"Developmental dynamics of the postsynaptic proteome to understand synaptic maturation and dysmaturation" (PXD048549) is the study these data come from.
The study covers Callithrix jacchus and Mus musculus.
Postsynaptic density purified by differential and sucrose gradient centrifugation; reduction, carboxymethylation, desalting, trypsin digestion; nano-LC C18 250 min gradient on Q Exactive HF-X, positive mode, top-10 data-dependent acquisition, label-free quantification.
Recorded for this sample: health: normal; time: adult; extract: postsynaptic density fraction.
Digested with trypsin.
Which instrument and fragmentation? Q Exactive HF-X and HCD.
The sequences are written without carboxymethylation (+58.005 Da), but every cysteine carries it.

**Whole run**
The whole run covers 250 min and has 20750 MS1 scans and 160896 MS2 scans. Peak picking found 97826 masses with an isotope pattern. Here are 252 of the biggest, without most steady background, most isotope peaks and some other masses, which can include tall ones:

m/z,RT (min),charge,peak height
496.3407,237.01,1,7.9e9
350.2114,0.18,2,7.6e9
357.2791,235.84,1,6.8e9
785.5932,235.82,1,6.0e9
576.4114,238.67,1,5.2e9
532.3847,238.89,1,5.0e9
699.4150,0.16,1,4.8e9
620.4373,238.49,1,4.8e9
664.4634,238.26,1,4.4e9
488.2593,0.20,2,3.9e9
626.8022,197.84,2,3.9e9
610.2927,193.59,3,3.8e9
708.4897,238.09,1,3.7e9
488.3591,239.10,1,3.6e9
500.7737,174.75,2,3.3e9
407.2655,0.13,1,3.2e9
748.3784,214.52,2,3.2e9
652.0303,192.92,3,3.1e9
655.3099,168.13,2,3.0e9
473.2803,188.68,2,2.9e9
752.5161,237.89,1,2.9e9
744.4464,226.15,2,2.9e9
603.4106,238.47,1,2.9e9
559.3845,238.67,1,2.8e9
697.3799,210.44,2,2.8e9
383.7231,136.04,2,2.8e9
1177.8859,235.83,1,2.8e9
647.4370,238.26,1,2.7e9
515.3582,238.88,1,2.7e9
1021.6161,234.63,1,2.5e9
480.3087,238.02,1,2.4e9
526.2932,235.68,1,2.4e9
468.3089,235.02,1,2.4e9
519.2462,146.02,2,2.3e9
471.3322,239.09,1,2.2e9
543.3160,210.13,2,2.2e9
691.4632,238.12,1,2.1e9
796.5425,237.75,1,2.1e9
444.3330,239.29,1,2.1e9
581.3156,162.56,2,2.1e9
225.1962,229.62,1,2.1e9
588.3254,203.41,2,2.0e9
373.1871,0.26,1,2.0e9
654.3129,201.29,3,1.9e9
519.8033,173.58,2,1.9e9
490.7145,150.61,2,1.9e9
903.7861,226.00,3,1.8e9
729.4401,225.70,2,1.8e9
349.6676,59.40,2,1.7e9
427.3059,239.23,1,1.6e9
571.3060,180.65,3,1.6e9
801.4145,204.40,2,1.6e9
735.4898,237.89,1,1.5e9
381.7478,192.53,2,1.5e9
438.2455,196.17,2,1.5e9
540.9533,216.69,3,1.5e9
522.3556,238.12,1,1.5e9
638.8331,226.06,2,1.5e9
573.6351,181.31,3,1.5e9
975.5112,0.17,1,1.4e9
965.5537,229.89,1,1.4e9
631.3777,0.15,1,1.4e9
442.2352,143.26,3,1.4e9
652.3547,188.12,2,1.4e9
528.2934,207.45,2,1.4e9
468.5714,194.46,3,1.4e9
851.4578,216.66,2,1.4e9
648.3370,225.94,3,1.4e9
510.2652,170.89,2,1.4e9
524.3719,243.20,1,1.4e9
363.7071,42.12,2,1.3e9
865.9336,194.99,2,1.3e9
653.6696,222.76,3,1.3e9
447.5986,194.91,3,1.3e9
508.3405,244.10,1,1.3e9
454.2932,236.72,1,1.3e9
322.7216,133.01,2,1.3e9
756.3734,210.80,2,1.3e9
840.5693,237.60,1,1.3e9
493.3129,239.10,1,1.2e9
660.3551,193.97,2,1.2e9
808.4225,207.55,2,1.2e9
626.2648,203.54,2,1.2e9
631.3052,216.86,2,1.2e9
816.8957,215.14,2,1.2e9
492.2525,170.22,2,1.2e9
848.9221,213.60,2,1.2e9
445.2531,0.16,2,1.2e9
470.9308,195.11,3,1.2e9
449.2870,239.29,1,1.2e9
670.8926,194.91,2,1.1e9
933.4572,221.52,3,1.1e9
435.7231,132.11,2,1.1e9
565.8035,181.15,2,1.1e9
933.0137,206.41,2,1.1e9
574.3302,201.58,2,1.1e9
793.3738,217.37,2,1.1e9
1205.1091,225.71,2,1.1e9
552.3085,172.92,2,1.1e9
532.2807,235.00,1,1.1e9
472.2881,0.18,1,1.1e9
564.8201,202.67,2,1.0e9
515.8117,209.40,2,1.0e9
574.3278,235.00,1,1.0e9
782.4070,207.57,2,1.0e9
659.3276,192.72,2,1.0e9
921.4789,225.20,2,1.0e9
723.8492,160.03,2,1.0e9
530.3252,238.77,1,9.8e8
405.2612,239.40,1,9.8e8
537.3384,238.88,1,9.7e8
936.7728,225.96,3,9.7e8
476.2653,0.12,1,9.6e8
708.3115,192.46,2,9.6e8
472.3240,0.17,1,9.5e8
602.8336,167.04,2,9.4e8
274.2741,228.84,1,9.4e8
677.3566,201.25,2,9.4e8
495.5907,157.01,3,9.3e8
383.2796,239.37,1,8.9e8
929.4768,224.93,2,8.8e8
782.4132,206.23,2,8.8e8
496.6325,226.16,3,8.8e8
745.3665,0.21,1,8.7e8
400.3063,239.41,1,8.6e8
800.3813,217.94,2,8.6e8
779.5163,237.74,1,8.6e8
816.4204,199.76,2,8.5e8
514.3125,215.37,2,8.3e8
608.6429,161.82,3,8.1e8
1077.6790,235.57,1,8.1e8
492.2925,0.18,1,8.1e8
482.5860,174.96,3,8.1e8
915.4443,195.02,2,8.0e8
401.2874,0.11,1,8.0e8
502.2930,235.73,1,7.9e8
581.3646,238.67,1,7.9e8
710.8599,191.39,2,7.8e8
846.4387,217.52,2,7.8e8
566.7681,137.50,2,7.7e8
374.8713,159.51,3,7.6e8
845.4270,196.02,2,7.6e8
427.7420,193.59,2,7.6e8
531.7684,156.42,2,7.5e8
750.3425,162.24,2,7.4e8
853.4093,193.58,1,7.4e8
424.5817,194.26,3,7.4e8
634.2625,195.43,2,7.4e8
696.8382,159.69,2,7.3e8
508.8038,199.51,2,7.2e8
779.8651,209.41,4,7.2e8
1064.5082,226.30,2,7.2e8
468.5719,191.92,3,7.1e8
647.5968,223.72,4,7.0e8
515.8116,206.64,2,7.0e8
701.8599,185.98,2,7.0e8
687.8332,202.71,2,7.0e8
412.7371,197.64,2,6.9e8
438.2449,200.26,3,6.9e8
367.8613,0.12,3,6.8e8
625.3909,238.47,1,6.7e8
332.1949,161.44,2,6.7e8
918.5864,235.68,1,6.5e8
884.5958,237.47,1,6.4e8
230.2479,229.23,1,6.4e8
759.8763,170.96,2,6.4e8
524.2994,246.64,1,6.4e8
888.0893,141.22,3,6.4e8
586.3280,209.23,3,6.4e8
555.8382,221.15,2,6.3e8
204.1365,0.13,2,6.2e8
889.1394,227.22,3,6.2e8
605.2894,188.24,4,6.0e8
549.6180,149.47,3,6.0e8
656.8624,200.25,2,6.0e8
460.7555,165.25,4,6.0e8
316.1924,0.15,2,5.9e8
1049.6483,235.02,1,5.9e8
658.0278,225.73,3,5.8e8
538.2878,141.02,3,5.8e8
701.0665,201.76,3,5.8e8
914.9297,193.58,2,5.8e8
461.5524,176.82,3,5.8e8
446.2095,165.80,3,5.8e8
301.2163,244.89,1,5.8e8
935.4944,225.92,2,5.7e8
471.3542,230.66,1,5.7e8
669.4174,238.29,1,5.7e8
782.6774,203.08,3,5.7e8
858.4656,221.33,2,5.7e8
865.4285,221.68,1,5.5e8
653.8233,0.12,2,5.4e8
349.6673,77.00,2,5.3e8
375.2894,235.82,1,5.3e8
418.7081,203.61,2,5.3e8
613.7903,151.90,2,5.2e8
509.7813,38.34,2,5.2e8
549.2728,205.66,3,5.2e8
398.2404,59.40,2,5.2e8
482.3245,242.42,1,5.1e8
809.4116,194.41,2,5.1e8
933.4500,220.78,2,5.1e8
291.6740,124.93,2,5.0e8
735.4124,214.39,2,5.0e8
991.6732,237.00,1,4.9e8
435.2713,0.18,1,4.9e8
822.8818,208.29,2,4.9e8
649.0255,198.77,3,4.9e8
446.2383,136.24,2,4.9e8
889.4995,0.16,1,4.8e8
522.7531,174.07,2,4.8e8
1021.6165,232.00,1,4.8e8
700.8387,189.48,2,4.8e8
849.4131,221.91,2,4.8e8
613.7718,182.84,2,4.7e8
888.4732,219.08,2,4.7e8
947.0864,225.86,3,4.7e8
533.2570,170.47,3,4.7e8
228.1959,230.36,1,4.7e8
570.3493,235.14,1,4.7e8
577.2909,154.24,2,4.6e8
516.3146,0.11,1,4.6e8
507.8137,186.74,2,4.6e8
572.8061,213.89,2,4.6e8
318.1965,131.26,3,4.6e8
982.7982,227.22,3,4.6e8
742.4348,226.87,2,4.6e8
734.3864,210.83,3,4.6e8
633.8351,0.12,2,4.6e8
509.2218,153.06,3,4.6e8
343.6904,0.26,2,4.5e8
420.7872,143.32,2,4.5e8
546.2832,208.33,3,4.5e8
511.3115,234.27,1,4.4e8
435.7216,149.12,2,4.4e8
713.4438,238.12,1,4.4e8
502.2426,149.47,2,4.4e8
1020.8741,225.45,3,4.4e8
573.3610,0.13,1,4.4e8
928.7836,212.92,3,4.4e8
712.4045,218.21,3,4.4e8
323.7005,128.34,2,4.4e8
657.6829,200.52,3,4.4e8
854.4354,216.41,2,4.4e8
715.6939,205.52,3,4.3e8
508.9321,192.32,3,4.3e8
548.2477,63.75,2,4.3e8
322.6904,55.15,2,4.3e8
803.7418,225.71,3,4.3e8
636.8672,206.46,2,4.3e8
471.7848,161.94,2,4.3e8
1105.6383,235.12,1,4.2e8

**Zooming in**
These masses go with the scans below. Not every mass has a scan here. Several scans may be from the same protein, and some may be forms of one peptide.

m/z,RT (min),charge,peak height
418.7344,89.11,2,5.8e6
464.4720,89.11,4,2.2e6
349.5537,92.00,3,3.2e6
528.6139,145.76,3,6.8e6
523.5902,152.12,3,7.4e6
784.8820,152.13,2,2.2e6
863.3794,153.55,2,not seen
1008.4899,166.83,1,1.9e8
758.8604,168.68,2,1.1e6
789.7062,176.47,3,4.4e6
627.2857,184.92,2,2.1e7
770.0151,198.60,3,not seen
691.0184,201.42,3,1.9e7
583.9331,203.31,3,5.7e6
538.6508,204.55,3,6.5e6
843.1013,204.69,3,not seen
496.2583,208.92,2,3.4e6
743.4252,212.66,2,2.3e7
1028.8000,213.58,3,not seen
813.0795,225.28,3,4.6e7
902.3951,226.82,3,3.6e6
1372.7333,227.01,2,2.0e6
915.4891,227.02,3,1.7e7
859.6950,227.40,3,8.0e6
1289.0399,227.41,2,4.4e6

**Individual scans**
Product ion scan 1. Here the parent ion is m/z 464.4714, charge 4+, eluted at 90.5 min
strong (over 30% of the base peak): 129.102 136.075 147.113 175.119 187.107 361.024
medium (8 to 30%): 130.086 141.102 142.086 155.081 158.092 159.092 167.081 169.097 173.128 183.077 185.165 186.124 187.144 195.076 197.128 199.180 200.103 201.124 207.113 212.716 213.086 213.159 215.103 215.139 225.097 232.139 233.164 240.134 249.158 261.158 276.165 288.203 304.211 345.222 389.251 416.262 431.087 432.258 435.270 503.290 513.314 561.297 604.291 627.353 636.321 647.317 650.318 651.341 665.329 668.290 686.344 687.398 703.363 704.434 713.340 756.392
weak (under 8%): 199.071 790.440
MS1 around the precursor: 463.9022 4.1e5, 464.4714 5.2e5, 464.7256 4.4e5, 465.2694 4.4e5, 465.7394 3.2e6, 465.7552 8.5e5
Fragment matches:
m/z 175.119: y1 +R
m/z 232.139: y2 +G
m/z 345.222: y3 +L
m/z 416.262: y4 +A
m/z 513.314: y5 +P
m/z 627.353: y6 +N
m/z 756.392: y7 +E
m/z 215.103: b2 +DV
m/z 158.092: y1-NH3
m/z 187.107: a2
Potential peptides:
  DVAQCHLHHENPALGR	very high

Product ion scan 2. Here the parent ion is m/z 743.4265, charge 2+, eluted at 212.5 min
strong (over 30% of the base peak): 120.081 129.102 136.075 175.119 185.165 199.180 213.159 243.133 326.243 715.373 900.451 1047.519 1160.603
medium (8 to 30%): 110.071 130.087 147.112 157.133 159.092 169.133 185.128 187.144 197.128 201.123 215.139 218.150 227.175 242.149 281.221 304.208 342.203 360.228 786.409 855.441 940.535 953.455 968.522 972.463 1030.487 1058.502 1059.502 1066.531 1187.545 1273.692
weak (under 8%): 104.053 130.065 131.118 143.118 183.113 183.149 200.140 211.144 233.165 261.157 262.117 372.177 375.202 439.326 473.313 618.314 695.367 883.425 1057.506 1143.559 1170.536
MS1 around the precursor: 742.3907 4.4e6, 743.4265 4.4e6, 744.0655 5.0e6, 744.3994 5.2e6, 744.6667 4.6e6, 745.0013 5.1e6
Fragment matches:
m/z 175.119: y1 +R
m/z 618.314: y5
m/z 715.373: y6 +P
m/z 786.409: y7 +A
m/z 900.451: y8 +N
m/z 1047.519: y9 +F
m/z 1160.603: y10 +I
m/z 1273.692: y11 +I
m/z 213.159: b2 +VL
m/z 326.243: b3 +I
m/z 439.326: b4 +I
m/z 883.425: y8-NH3
m/z 1030.487: y9-NH3
m/z 185.165: a2
m/z 183.113: int. SL-H2O
m/z 199.180: int. LI-CO
m/z 201.123: int. SL
m/z 227.175: int. LI
m/z 233.165: int. IF-CO
m/z 242.149: int. LQ
m/z 261.157: int. IF
m/z 262.117: int. FN
m/z 375.202: int. IFN
m/z 120.081: imm(F)
Potential peptides:
  VLIIFNAPSLQDR	very high

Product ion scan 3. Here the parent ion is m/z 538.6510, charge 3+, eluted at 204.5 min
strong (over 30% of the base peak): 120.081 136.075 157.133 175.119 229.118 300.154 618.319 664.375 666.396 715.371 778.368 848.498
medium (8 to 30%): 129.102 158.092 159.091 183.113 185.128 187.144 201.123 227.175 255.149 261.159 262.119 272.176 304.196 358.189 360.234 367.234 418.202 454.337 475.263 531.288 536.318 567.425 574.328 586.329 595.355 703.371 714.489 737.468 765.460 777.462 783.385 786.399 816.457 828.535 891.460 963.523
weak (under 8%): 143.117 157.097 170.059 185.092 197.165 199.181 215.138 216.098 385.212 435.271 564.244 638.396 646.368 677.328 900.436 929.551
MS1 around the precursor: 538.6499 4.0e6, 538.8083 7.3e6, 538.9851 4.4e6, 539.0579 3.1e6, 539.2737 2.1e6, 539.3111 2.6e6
Relative to scan 2, this peptide measures about 128.09 Da heavier. Shared peaks include that scan's y1, y5 and y6. Moved by the same mass: that scan's b3 to 454.337 (b4 here), b4 to 567.425 (b5 here).
Fragment matches:
m/z 175.119: y1 +R
m/z 418.202: y3 +QD
m/z 531.288: y4 +L
m/z 618.319: y5 +S
m/z 715.371: y6 +P
m/z 358.189: y6²⁺
m/z 454.337: b4
m/z 567.425: b5 +I
m/z 714.489: b6 +F
m/z 828.535: b7 +N
m/z 158.092: y1-NH3
m/z 120.081: imm(F)
Potential peptides:
  KVLIIFNAPSLQDR	very high

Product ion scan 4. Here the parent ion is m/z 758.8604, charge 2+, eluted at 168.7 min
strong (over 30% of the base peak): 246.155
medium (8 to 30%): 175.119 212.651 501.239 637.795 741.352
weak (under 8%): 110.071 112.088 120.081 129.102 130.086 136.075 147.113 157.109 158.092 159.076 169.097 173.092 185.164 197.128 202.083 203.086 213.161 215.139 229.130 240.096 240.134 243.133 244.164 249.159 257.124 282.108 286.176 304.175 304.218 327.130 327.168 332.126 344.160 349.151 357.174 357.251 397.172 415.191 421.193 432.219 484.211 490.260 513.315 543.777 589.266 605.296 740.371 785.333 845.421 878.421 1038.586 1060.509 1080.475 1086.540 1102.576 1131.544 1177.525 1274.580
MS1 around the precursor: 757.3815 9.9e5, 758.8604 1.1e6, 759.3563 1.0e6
Fragment matches:
m/z 175.119: y1 +R
m/z 490.260: y4 +LSD
m/z 878.421: y8
m/z 1080.475: y10 +SD
m/z 1177.525: y11 +P
m/z 589.266: y11²⁺
m/z 1274.580: y12 +P
m/z 637.795: y12²⁺
m/z 243.133: b2 +IE
m/z 157.109: y1-H2O
m/z 158.092: y1-NH3
m/z 215.139: a2
m/z 397.172: int. PPSD
m/z 112.088: imm(R-NH3)
Potential peptides:
  IEPPSDSSVDLSDR	very high

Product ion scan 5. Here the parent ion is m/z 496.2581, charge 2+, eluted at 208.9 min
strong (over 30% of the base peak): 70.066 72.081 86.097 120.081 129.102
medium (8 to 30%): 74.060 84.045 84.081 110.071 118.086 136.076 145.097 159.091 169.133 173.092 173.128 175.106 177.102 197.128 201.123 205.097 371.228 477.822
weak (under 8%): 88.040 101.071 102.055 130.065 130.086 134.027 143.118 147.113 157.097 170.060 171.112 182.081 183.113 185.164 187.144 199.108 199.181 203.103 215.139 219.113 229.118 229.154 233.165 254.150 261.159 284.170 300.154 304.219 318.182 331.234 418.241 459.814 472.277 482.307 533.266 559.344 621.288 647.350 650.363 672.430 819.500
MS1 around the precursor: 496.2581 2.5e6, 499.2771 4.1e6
Fragment matches:
m/z 118.086: y1 +V
m/z 175.106: y2 +G
m/z 371.228: y4 +PV
m/z 472.277: y5 +T
m/z 205.097: b2 +GF
m/z 318.182: b3 +L
m/z 621.288: b6 +SDT
m/z 157.097: y2-H2O
m/z 177.102: a2
m/z 169.133: int. PV-CO
m/z 171.112: int. TP-CO
m/z 173.128: int. LS-CO
m/z 183.113: int. LS-H2O
m/z 197.128: int. PV
m/z 199.108: int. TP
m/z 201.123: int. LS
m/z 233.165: int. FL-CO
m/z 254.150: int. PVG
m/z 261.159: int. FL
m/z 70.066: imm(P)
m/z 72.081: imm(V)
m/z 74.060: imm(T)
m/z 86.097: imm(L/I)
m/z 88.040: imm(D)
m/z 120.081: imm(F)
Potential peptides:
  GFLSDTPVGV	moderate

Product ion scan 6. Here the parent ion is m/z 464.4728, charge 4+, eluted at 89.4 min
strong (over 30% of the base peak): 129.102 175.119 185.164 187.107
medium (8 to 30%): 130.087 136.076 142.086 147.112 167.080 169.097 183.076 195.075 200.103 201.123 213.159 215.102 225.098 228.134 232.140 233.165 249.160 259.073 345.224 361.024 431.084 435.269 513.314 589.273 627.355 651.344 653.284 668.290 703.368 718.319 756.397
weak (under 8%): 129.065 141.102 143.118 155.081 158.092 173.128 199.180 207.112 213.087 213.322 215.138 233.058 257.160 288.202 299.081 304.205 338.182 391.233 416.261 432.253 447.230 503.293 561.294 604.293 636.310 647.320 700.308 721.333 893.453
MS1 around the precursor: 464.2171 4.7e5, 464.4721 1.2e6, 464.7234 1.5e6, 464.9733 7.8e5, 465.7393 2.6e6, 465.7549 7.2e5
The same precursor as scan 1. Recurring here: scan 1's b2, y1, y2, y3, y4, y5, y6 and y7.
Fragment matches:
m/z 175.119: y1 +R
m/z 232.140: y2 +G
m/z 345.224: y3 +L
m/z 416.261: y4 +A
m/z 513.314: y5 +P
m/z 257.160: y5²⁺
m/z 627.355: y6 +N
m/z 756.397: y7 +E
m/z 893.453: y8 +H
m/z 447.230: y8²⁺
m/z 721.333: y12²⁺
m/z 215.102: b2 +DV
m/z 158.092: y1-NH3
m/z 187.107: a2
Potential peptides:
  DVAQCHLHHENPALGR	very high

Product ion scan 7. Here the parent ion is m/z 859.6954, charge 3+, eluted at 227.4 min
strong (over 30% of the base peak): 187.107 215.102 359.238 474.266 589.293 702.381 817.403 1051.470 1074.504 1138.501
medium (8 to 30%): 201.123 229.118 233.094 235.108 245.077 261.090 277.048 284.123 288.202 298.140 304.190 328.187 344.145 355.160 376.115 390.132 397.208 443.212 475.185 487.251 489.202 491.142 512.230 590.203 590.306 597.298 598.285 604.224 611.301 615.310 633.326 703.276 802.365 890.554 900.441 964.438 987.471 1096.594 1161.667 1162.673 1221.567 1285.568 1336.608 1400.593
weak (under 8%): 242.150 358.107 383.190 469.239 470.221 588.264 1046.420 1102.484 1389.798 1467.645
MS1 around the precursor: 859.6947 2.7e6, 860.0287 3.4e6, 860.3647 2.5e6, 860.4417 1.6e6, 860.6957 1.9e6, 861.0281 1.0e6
Fragment matches:
m/z 288.202: y2 +LR
m/z 359.238: y3 +A
m/z 474.266: y4 +D
m/z 589.293: y5 +D
m/z 702.381: y6 +L
m/z 817.403: y7 +D
m/z 964.438: y8 +M[+15.9949]
m/z 1051.470: y9 +S
m/z 1138.501: y10 +S
m/z 1285.568: y11 +F
m/z 1400.593: y12 +D
m/z 215.102: b2 +DV
m/z 328.187: b3 +L
m/z 443.212: b4 +D
m/z 604.224: b5 +C
m/z 802.365: b7 +VV
m/z 900.441: y8-CH4SO
m/z 987.471: y9-CH4SO
m/z 1074.504: y10-CH4SO
m/z 1221.567: y11-CH4SO
m/z 1467.645: y13-CH4SO
m/z 187.107: a2
m/z 201.123: int. LD-CO
m/z 229.118: int. LD
m/z 233.094: int. CV-CO
m/z 235.108: int. FS
m/z 245.077: int. DE
m/z 261.090: int. CV
m/z 277.048: int. DC
m/z 344.145: int. VDE
m/z 376.115: int. DCV
m/z 390.132: int. LDC
m/z 475.185: int. DCVV
m/z 489.202: int. VLDC
m/z 491.142: int. DEMD
Potential peptides:
  DVLDCVVDEMDFSSM[+15.9949]DLDDALR	very high

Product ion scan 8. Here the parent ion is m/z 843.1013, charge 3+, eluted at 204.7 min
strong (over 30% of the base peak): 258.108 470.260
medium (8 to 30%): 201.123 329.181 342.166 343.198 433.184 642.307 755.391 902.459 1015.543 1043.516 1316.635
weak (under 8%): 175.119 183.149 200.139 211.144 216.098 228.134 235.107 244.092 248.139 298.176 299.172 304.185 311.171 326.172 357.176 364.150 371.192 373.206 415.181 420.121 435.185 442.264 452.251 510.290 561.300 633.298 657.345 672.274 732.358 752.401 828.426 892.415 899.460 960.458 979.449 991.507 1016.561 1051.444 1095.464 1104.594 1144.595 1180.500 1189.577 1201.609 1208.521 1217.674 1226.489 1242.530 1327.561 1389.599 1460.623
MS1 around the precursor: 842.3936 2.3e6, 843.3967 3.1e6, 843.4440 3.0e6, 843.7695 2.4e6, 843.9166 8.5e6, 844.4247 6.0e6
Fragment matches:
m/z 175.119: y1 +R
m/z 657.345: y5
m/z 1043.516: y21²⁺
m/z 201.123: b2 +LS
m/z 329.181: b3 +Q
m/z 442.264: b4 +L
m/z 311.171: b3-H2O
Potential peptides:
  LSQLPPSSSHMGGPPAGVGLPWAQR	low

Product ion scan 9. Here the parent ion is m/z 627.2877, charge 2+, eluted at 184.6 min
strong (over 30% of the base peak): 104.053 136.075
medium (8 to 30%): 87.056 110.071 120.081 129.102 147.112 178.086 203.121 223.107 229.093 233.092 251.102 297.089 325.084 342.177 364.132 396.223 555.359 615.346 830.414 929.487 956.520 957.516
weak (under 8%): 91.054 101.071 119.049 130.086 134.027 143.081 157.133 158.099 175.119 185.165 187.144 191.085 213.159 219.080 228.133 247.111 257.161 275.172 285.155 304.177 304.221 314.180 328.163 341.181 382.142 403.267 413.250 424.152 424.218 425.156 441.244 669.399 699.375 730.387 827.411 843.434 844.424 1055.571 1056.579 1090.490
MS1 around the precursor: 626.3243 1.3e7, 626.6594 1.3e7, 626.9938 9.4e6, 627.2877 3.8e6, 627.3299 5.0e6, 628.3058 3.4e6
Fragment matches:
m/z 175.119: y1 +R
m/z 555.359: y5
m/z 669.399: y6 +N
m/z 830.414: y7 +C
m/z 929.487: y8 +V
m/z 1090.490: y9 +C
m/z 325.084: b2 +YC
m/z 424.152: b3 +V
m/z 257.161: y2-NH3
m/z 297.089: a2
m/z 396.223: int. NPAL
m/z 87.056: imm(N)
m/z 136.075: imm(Y)
Potential peptides:
  YCVCNPALVR	very high
Probably mixed in: YSMVGGNLVINNPDKQK, 3+, precursor 626.33. Ions: y1 147.112, b2 251.102, y2 275.172, b3 382.142, y3 403.267, y5 615.346, y7 843.434

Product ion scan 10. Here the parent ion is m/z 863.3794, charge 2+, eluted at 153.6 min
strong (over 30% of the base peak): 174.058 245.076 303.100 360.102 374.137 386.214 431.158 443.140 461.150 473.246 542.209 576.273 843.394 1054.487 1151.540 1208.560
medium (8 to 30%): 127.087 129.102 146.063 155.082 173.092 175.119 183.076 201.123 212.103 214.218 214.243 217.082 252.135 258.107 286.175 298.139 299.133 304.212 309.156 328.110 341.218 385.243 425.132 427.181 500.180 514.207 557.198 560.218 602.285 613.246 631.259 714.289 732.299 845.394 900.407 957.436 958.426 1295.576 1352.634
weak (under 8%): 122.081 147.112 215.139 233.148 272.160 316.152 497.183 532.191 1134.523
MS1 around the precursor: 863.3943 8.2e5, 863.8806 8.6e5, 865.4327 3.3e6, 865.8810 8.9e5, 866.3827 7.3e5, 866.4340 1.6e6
Fragment matches:
m/z 175.119: y1 +R
m/z 386.214: y3 +PN
m/z 473.246: y4 +S
m/z 602.285: y5 +E
m/z 843.394: y8 +PGS
m/z 900.407: y9 +G
m/z 957.436: y10 +G
m/z 1054.487: y11 +P
m/z 1151.540: y12 +P
m/z 576.273: y12²⁺
m/z 1208.560: y13 +G
m/z 174.058: b1 +[+42.0106]-M
m/z 303.100: b2 +E
m/z 374.137: b3 +A
m/z 431.158: b4 +G
m/z 1134.523: y12-NH3
m/z 500.180: b5-H2O
m/z 557.198: b6-H2O
m/z 146.063: a1
m/z 127.087: int. GP-CO
m/z 155.082: int. GP
m/z 212.103: int. PN
m/z 217.082: int. SE
m/z 252.135: int. GPP
m/z 258.107: int. EAG
m/z 299.133: int. SPN
m/z 309.156: int. GPPG
Potential peptides:
  [+42.0106]-MEAGSGPPGGPGSESPNR	very high

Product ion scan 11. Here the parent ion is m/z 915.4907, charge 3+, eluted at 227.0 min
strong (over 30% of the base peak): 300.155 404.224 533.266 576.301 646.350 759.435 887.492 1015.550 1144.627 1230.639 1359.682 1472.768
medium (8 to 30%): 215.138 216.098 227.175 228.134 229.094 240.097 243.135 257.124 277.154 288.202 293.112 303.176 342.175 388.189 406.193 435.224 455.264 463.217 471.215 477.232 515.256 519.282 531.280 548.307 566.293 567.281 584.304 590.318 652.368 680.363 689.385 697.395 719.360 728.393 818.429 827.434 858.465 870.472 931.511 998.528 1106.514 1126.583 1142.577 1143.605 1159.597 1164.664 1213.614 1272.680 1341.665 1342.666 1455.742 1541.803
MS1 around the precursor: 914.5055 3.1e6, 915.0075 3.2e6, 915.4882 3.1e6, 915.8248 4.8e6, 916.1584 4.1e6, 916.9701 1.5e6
Fragment matches:
m/z 303.176: y2 +QR
m/z 404.224: y3 +T
m/z 533.266: y4 +E
m/z 646.350: y5 +L
m/z 759.435: y6 +L
m/z 887.492: y7 +Q
m/z 1015.550: y8 +Q
m/z 1143.605: y9 +Q
m/z 1230.639: y10 +S
m/z 1359.682: y11 +E
m/z 1472.768: y12 +I
m/z 300.155: b3 +AVE
m/z 463.217: b4 +Y
m/z 576.301: b5 +L
m/z 689.385: b6 +L
m/z 818.429: b7 +E
m/z 931.511: b8 +L
m/z 1159.597: b10 +NN
m/z 1272.680: b11 +I
m/z 515.256: y4-H2O
m/z 870.472: y7-NH3
m/z 998.528: y8-NH3
m/z 1126.583: y9-NH3
m/z 1213.614: y10-NH3
m/z 1341.665: y11-H2O
m/z 1342.666: y11-NH3
m/z 1455.742: y12-NH3
m/z 1142.577: b10-NH3
m/z 435.224: a4
m/z 548.307: a5
m/z 215.138: int. LE-CO
m/z 216.098: int. SQ
m/z 227.175: int. LL
m/z 228.134: int. LN
m/z 229.094: int. NN
m/z 243.135: int. LE
m/z 257.124: int. QQ
m/z 277.154: int. YL
m/z 293.112: int. EY
m/z 342.175: int. LNN
m/z 406.193: int. EYL
m/z 455.264: int. LNNI
m/z 471.215: int. ELNN
m/z 519.282: int. EYLL
Potential peptides:
  AVEYLLELNNIIESQQQLLETQR	very high

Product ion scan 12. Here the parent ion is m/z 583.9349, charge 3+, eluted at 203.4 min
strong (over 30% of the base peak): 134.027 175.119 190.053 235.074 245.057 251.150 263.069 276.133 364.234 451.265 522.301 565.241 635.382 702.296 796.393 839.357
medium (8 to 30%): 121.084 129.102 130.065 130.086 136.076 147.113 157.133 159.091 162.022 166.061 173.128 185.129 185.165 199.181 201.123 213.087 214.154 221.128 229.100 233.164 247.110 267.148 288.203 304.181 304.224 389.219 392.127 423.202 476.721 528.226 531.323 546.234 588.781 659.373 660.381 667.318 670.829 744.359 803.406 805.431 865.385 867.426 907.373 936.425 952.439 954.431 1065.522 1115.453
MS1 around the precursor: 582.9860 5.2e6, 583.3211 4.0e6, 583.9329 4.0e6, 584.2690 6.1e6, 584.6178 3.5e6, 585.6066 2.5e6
Fragment matches:
m/z 175.119: y1 +R
m/z 565.241: y4 +TCQ
m/z 702.296: y5 +H
m/z 839.357: y6 +H
m/z 952.439: y7 +L
m/z 476.721: y7²⁺
m/z 1065.522: y8 +I
m/z 670.829: y10²⁺ +FQ
m/z 744.359: y11²⁺ +F
m/z 263.069: b2 +CT
m/z 588.781: y9-NH3²⁺
m/z 245.057: b2-H2O
m/z 392.127: b3-H2O
m/z 134.027: a1
m/z 235.074: a2
m/z 364.234: int. ILH
m/z 389.219: int. FQI
m/z 423.202: int. FFQ
Potential peptides:
  CTFFQILHHTCQR	very high

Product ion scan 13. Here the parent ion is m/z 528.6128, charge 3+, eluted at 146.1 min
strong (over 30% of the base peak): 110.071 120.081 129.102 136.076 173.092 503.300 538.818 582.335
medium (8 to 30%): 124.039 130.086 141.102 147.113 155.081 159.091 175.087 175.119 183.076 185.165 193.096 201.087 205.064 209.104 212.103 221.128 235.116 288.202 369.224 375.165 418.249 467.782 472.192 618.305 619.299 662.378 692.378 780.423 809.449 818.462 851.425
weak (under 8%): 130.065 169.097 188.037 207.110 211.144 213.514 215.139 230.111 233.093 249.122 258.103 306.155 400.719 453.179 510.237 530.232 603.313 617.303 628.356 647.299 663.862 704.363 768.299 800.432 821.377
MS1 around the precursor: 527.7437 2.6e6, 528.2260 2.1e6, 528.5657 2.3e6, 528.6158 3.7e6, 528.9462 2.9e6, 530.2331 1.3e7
Fragment matches:
m/z 175.119: y1 +R
m/z 369.224: y3 +PP
m/z 418.249: y8²⁺
m/z 467.782: y9²⁺ +V
m/z 503.300: y10²⁺ +A
m/z 538.818: y11²⁺ +A
m/z 582.335: y12²⁺ +S
m/z 663.862: y13²⁺ +Y
m/z 692.378: y14²⁺ +G
m/z 201.087: b2 +EA
m/z 662.378: y6-NH3
m/z 818.462: y8-NH3
m/z 183.076: b2-H2O
m/z 173.092: a2
m/z 230.111: a3
m/z 155.081: int. GP
m/z 136.076: imm(Y)
Potential peptides:
  EAGYSAAVGVGPRPPR	very high

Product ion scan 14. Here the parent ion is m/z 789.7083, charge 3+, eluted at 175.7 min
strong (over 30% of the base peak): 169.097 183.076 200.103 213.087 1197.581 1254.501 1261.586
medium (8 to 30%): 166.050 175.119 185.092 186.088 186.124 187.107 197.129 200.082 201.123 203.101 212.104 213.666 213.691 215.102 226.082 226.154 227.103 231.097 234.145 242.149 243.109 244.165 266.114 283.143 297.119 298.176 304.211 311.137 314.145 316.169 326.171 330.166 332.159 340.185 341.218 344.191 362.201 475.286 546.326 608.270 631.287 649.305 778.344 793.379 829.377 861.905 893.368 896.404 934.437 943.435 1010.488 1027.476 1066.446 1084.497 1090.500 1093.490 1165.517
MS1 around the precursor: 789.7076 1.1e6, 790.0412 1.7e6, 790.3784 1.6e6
Fragment matches:
m/z 175.119: y1 +R
m/z 649.305: y7
m/z 778.344: y8 +E
m/z 893.368: y9 +D
m/z 1093.490: y11 +SL
m/z 1261.586: y13 +PA
m/z 631.287: y13²⁺
m/z 861.905: y17²⁺
m/z 943.435: y18²⁺ +Y
m/z 1027.476: y20²⁺ +PA
m/z 1084.497: y21²⁺ +N
m/z 200.103: b2 +AQ
m/z 314.145: b3 +N
m/z 829.377: y9-CH4SO
m/z 1197.581: y13-CH4SO
m/z 934.437: y18-H2O²⁺
m/z 183.076: b2-NH3
m/z 297.119: b3-NH3
m/z 332.159: int. PAY
m/z 608.270: int. PAYFE
Potential peptides:
  AQNPAYFEGKPASLDEGAM[+15.9949]AGAR	high

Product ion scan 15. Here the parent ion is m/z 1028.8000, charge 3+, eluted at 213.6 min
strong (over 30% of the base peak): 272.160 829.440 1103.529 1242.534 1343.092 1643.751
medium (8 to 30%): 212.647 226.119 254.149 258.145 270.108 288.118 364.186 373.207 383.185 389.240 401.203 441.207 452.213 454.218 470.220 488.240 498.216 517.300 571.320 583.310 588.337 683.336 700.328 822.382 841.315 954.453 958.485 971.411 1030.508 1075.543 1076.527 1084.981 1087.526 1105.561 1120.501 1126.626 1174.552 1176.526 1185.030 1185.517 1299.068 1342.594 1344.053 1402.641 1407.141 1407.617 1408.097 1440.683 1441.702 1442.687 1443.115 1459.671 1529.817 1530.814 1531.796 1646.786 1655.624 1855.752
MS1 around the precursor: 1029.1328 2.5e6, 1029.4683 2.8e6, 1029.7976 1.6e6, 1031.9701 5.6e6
Fragment matches:
m/z 389.240: y3 +LEK
m/z 517.300: y4 +Q
m/z 588.337: y5 +A
m/z 829.440: y8 +PGS
m/z 958.485: y9 +E
m/z 1087.526: y10 +E
m/z 1174.552: y11 +S
m/z 1402.641: y13 +PM
m/z 1459.671: y14 +G
m/z 1643.751: y16 +PS
m/z 822.382: y16²⁺
m/z 971.411: y18²⁺ +CH
m/z 1084.981: y20²⁺ +LN
m/z 1120.501: y21²⁺ +A
m/z 1185.030: y22²⁺ +E
m/z 1242.534: y23²⁺ +D
m/z 1299.068: y24²⁺ +I
m/z 1342.594: y25²⁺ +S
m/z 272.160: b3 +SLA
m/z 401.203: b4 +E
m/z 488.240: b5 +S
m/z 258.145: y2-H2O
m/z 1176.526: y22-NH3²⁺
m/z 254.149: b3-H2O
m/z 470.220: b5-H2O
m/z 583.310: b6-H2O
m/z 373.207: a4
m/z 270.108: int. AES-H2O
m/z 288.118: int. AES
m/z 441.207: int. PGSAQ
m/z 1343.092: y25²⁺+i
Potential peptides:
  SLAESIDEALNCHPSGPMSEEPGSAQLEK	very high

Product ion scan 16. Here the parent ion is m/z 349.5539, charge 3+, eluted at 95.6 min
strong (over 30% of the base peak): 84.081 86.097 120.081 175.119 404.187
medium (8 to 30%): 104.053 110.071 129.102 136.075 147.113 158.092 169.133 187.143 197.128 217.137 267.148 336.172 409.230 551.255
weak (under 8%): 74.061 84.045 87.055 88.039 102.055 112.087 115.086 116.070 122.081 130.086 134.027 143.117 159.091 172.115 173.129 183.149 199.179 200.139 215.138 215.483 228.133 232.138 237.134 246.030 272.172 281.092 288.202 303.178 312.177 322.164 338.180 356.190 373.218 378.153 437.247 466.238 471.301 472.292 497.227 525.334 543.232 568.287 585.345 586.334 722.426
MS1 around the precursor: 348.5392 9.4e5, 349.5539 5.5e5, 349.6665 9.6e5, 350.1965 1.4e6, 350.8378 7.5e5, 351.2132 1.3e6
Fragment matches:
m/z 175.119: y1 +R
m/z 312.177: y2 +H
m/z 409.230: y3 +P
m/z 722.426: y6 +LSL
m/z 525.334: b5
m/z 158.092: y1-NH3
m/z 84.081: imm(K-NH3)
m/z 86.097: imm(L/I)
m/z 110.071: imm(H)
m/z 112.087: imm(R-NH3)
Potential peptides:
  KPVLSLPHR	very high

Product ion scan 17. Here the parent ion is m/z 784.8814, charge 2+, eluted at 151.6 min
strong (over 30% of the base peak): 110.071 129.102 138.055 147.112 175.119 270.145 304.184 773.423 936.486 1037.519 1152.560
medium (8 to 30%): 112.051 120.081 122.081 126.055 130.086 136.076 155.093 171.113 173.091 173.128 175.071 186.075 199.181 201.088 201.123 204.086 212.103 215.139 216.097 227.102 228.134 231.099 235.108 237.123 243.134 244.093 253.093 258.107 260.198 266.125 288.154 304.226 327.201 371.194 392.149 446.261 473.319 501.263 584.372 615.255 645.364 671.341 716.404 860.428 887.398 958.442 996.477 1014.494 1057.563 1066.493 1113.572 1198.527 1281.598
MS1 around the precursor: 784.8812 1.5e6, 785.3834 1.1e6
Fragment matches:
m/z 175.119: y1 +R
m/z 473.319: y4 +GLK
m/z 645.364: y6 +GD
m/z 716.404: y7 +A
m/z 773.423: y8 +G
m/z 936.486: y9 +Y
m/z 1037.519: y10 +T
m/z 1152.560: y11 +D
m/z 1281.598: y12 +E
m/z 175.071: b2 +SS
m/z 288.154: b3 +L
m/z 270.145: b3-H2O
m/z 615.255: b6-H2O
m/z 244.093: int. AGD
m/z 136.076: imm(Y)
Potential peptides:
  SSLEDTYGAGDGLKR	very high

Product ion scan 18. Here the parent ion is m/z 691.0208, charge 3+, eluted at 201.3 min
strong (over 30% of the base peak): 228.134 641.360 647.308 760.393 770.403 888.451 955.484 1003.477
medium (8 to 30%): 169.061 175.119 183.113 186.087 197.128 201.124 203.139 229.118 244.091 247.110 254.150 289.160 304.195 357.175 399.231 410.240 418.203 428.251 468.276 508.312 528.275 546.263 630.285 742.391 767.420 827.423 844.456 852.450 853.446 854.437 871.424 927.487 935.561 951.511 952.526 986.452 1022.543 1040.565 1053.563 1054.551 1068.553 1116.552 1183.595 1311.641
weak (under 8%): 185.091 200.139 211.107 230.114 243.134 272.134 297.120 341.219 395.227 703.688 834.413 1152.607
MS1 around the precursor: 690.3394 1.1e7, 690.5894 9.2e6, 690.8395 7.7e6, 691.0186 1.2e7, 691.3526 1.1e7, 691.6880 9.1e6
Fragment matches:
m/z 175.119: y1 +R
m/z 289.160: y2 +N
m/z 418.203: y3 +E
m/z 546.263: y4 +Q
m/z 647.308: y5 +T
m/z 760.393: y6 +L
m/z 888.451: y7 +Q
m/z 1003.477: y8 +D
m/z 1116.552: y9 +L
m/z 399.231: b3 +RIE
m/z 528.275: b4 +E
m/z 641.360: b5 +L
m/z 770.403: b6 +E
m/z 827.423: b7 +G
m/z 955.484: b8 +Q
m/z 1068.553: b9 +L
m/z 1183.595: b10 +D
m/z 1311.641: b11 +Q
m/z 272.134: y2-NH3
m/z 630.285: y5-NH3
m/z 871.424: y7-NH3
m/z 986.452: y8-NH3
m/z 927.487: a8
m/z 1040.565: a9
m/z 186.087: int. GQ
m/z 201.124: int. LD-CO
m/z 229.118: int. LD
m/z 230.114: int. TQ
m/z 243.134: int. IE
m/z 244.091: int. DQ
m/z 357.175: int. QLD
Potential peptides:
  RIEELEGQLDQLTQENR	very high

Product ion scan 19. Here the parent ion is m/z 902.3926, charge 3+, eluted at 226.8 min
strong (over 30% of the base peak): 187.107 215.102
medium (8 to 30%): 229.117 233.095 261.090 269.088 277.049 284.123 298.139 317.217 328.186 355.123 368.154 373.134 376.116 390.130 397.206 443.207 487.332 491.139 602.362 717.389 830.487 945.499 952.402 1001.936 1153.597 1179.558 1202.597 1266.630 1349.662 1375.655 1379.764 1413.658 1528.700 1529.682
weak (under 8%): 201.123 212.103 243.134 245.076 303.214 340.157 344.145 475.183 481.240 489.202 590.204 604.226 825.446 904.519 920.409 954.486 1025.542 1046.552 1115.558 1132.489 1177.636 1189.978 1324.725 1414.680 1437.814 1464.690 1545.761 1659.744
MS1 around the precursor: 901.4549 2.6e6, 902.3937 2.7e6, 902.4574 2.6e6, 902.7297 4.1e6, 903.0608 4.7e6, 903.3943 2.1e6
Against scan 7, this peptide measures about 128.09 Da heavier. Shared peaks include scan 7's b2, b3, b4 and b5. Moved by the same mass: scan 7's y3 to 487.332 (y4 here), y4 to 602.362 (y5 here), y5 to 717.389 (y6 here), y6 to 830.487 (y7 here), y7 to 945.499 (y8 here).
Fragment matches:
m/z 303.214: y2 +RK
m/z 487.332: y4 +AL
m/z 602.362: y5 +D
m/z 717.389: y6 +D
m/z 830.487: y7 +L
m/z 945.499: y8 +D
m/z 1179.558: y10 +SM[+15.9949]
m/z 1413.658: y12 +FS
m/z 1528.700: y13 +D
m/z 1659.744: y14 +M
m/z 952.402: y16²⁺ +DE
m/z 1001.936: y17²⁺ +V
m/z 215.102: b2 +DV
m/z 328.186: b3 +L
m/z 443.207: b4 +D
m/z 604.226: b5 +C
m/z 1202.597: y11-CH4SO
m/z 1349.662: y12-CH4SO
m/z 1464.690: y13-CH4SO
m/z 920.409: y16-CH4SO²⁺
m/z 187.107: a2
m/z 201.123: int. LD-CO
m/z 229.117: int. LD
m/z 233.095: int. CV-CO
m/z 245.076: int. DE
m/z 261.090: int. CV
m/z 277.049: int. DC
m/z 344.145: int. VDE
m/z 376.116: int. DCV
m/z 390.130: int. LDC
m/z 475.183: int. DCVV
m/z 489.202: int. VLDC
Potential peptides:
  DVLDCVVDEMDFSSM[+15.9949]DLDDALRK	very high

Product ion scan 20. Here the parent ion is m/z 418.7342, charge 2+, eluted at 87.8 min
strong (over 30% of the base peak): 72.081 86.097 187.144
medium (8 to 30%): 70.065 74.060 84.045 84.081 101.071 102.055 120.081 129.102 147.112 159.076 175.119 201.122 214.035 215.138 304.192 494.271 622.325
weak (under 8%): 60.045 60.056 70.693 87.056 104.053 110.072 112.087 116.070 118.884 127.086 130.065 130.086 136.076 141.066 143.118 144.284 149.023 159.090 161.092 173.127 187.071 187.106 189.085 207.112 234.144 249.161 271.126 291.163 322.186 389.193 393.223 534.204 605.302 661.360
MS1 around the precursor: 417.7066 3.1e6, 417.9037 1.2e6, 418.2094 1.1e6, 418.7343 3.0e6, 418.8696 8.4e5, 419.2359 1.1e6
Fragment matches:
m/z 175.119: y1 +R
m/z 322.186: y2 +F
m/z 393.223: y3 +A
m/z 494.271: y4 +T
m/z 622.325: y5 +Q
m/z 215.138: b2 +TI
m/z 605.302: y5-NH3
m/z 74.060: a1
m/z 187.144: a2
m/z 84.045: imm(Q-NH3)
m/z 86.097: imm(L/I)
m/z 101.071: imm(Q)
m/z 112.087: imm(R-NH3)
m/z 120.081: imm(F)
Potential peptides:
  TIQTAFR	high

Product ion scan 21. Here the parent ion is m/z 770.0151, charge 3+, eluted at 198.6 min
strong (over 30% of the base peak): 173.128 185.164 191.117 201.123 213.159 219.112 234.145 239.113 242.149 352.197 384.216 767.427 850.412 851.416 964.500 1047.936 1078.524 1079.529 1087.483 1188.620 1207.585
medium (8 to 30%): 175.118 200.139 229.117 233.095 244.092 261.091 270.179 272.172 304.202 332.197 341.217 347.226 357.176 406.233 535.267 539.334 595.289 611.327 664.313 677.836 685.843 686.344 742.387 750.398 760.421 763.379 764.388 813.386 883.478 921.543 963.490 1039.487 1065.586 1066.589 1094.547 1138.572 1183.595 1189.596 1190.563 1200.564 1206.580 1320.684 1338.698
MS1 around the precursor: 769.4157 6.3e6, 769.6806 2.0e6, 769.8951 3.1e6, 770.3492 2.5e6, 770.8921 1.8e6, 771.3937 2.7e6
Fragment matches:
m/z 175.118: y1 +R
m/z 767.427: y6
m/z 384.216: y6²⁺
m/z 685.843: y11²⁺
m/z 742.387: y12²⁺ +L
m/z 1047.936: y16²⁺
m/z 213.159: b2 +LV
m/z 750.398: y6-NH3
m/z 1189.596: y10-H2O
m/z 185.164: a2
m/z 686.344: y11²⁺+i
Potential peptides:
  LVCCCQLYEVPDPNRPQR via the M+1 peak	high

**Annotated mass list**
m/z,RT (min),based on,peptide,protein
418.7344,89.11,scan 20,TIQTAFR,IQSEC2 (or a close relative)
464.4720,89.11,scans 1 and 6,DVAQCHLHHENPALGR,IQSEC2
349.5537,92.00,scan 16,KPVLSLPHR,IQSEC2
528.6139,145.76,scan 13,EAGYSAAVGVGPRPPR,IQSEC2
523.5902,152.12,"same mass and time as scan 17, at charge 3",SSLEDTYGAGDGLKR,IQSEC2
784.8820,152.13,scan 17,SSLEDTYGAGDGLKR,IQSEC2
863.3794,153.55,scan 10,[+42.0106]-MEAGSGPPGGPGSESPNR,IQSEC2
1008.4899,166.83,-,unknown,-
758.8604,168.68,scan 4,IEPPSDSSVDLSDR,IQSEC2
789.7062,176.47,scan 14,AQNPAYFEGKPASLDEGAM[+15.9949]AGAR,IQSEC2
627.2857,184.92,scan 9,YCVCNPALVR,IQSEC2
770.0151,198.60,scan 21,LVCCCQLYEVPDPNRPQR via the M+1 peak,IQSEC2
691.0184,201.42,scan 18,RIEELEGQLDQLTQENR,IQSEC2
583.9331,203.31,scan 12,CTFFQILHHTCQR,Stxbp6
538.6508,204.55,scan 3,KVLIIFNAPSLQDR,IQSEC2
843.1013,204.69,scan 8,LSQLPPSSSHMGGPPAGVGLPWAQR (uncertain),"IQSEC2, if the peptide is right"
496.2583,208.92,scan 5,GFLSDTPVGV (uncertain),"IQSEC2, if the peptide is right"
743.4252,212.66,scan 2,VLIIFNAPSLQDR,IQSEC2
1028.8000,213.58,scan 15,SLAESIDEALNCHPSGPMSEEPGSAQLEK,IQSEC2
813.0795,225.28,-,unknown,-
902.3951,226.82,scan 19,DVLDCVVDEMDFSSM[+15.9949]DLDDALRK,IQSEC2
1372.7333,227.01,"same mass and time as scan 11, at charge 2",AVEYLLELNNIIESQQQLLETQR,IQSEC2
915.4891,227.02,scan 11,AVEYLLELNNIIESQQQLLETQR,IQSEC2
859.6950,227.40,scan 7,DVLDCVVDEMDFSSM[+15.9949]DLDDALR,IQSEC2
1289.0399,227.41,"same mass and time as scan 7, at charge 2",DVLDCVVDEMDFSSM[+15.9949]DLDDALR,IQSEC2

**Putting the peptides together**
- Scans 1, 2, 3, 4, 6, 7, 9, 10, 11, 13, 14, 15, 16, 17, 18, 19, 20 and 21: 17 peptides of IQ motif and Sec7 domain ArfGEF 2 (IQSEC2, A0A8I3W3Q8). These scans cover residues 1-41, 43-59, 153-168, 185-200, 385-391, 432-454, 502-530, 628-641, 849-871, 896-905, 994-1002, 1004-1021, 1088-1101 and 1155-1169 of its 1520 residues. 1 of the peptides could also come from a close relative. Scans 5 and 8 may belong here too.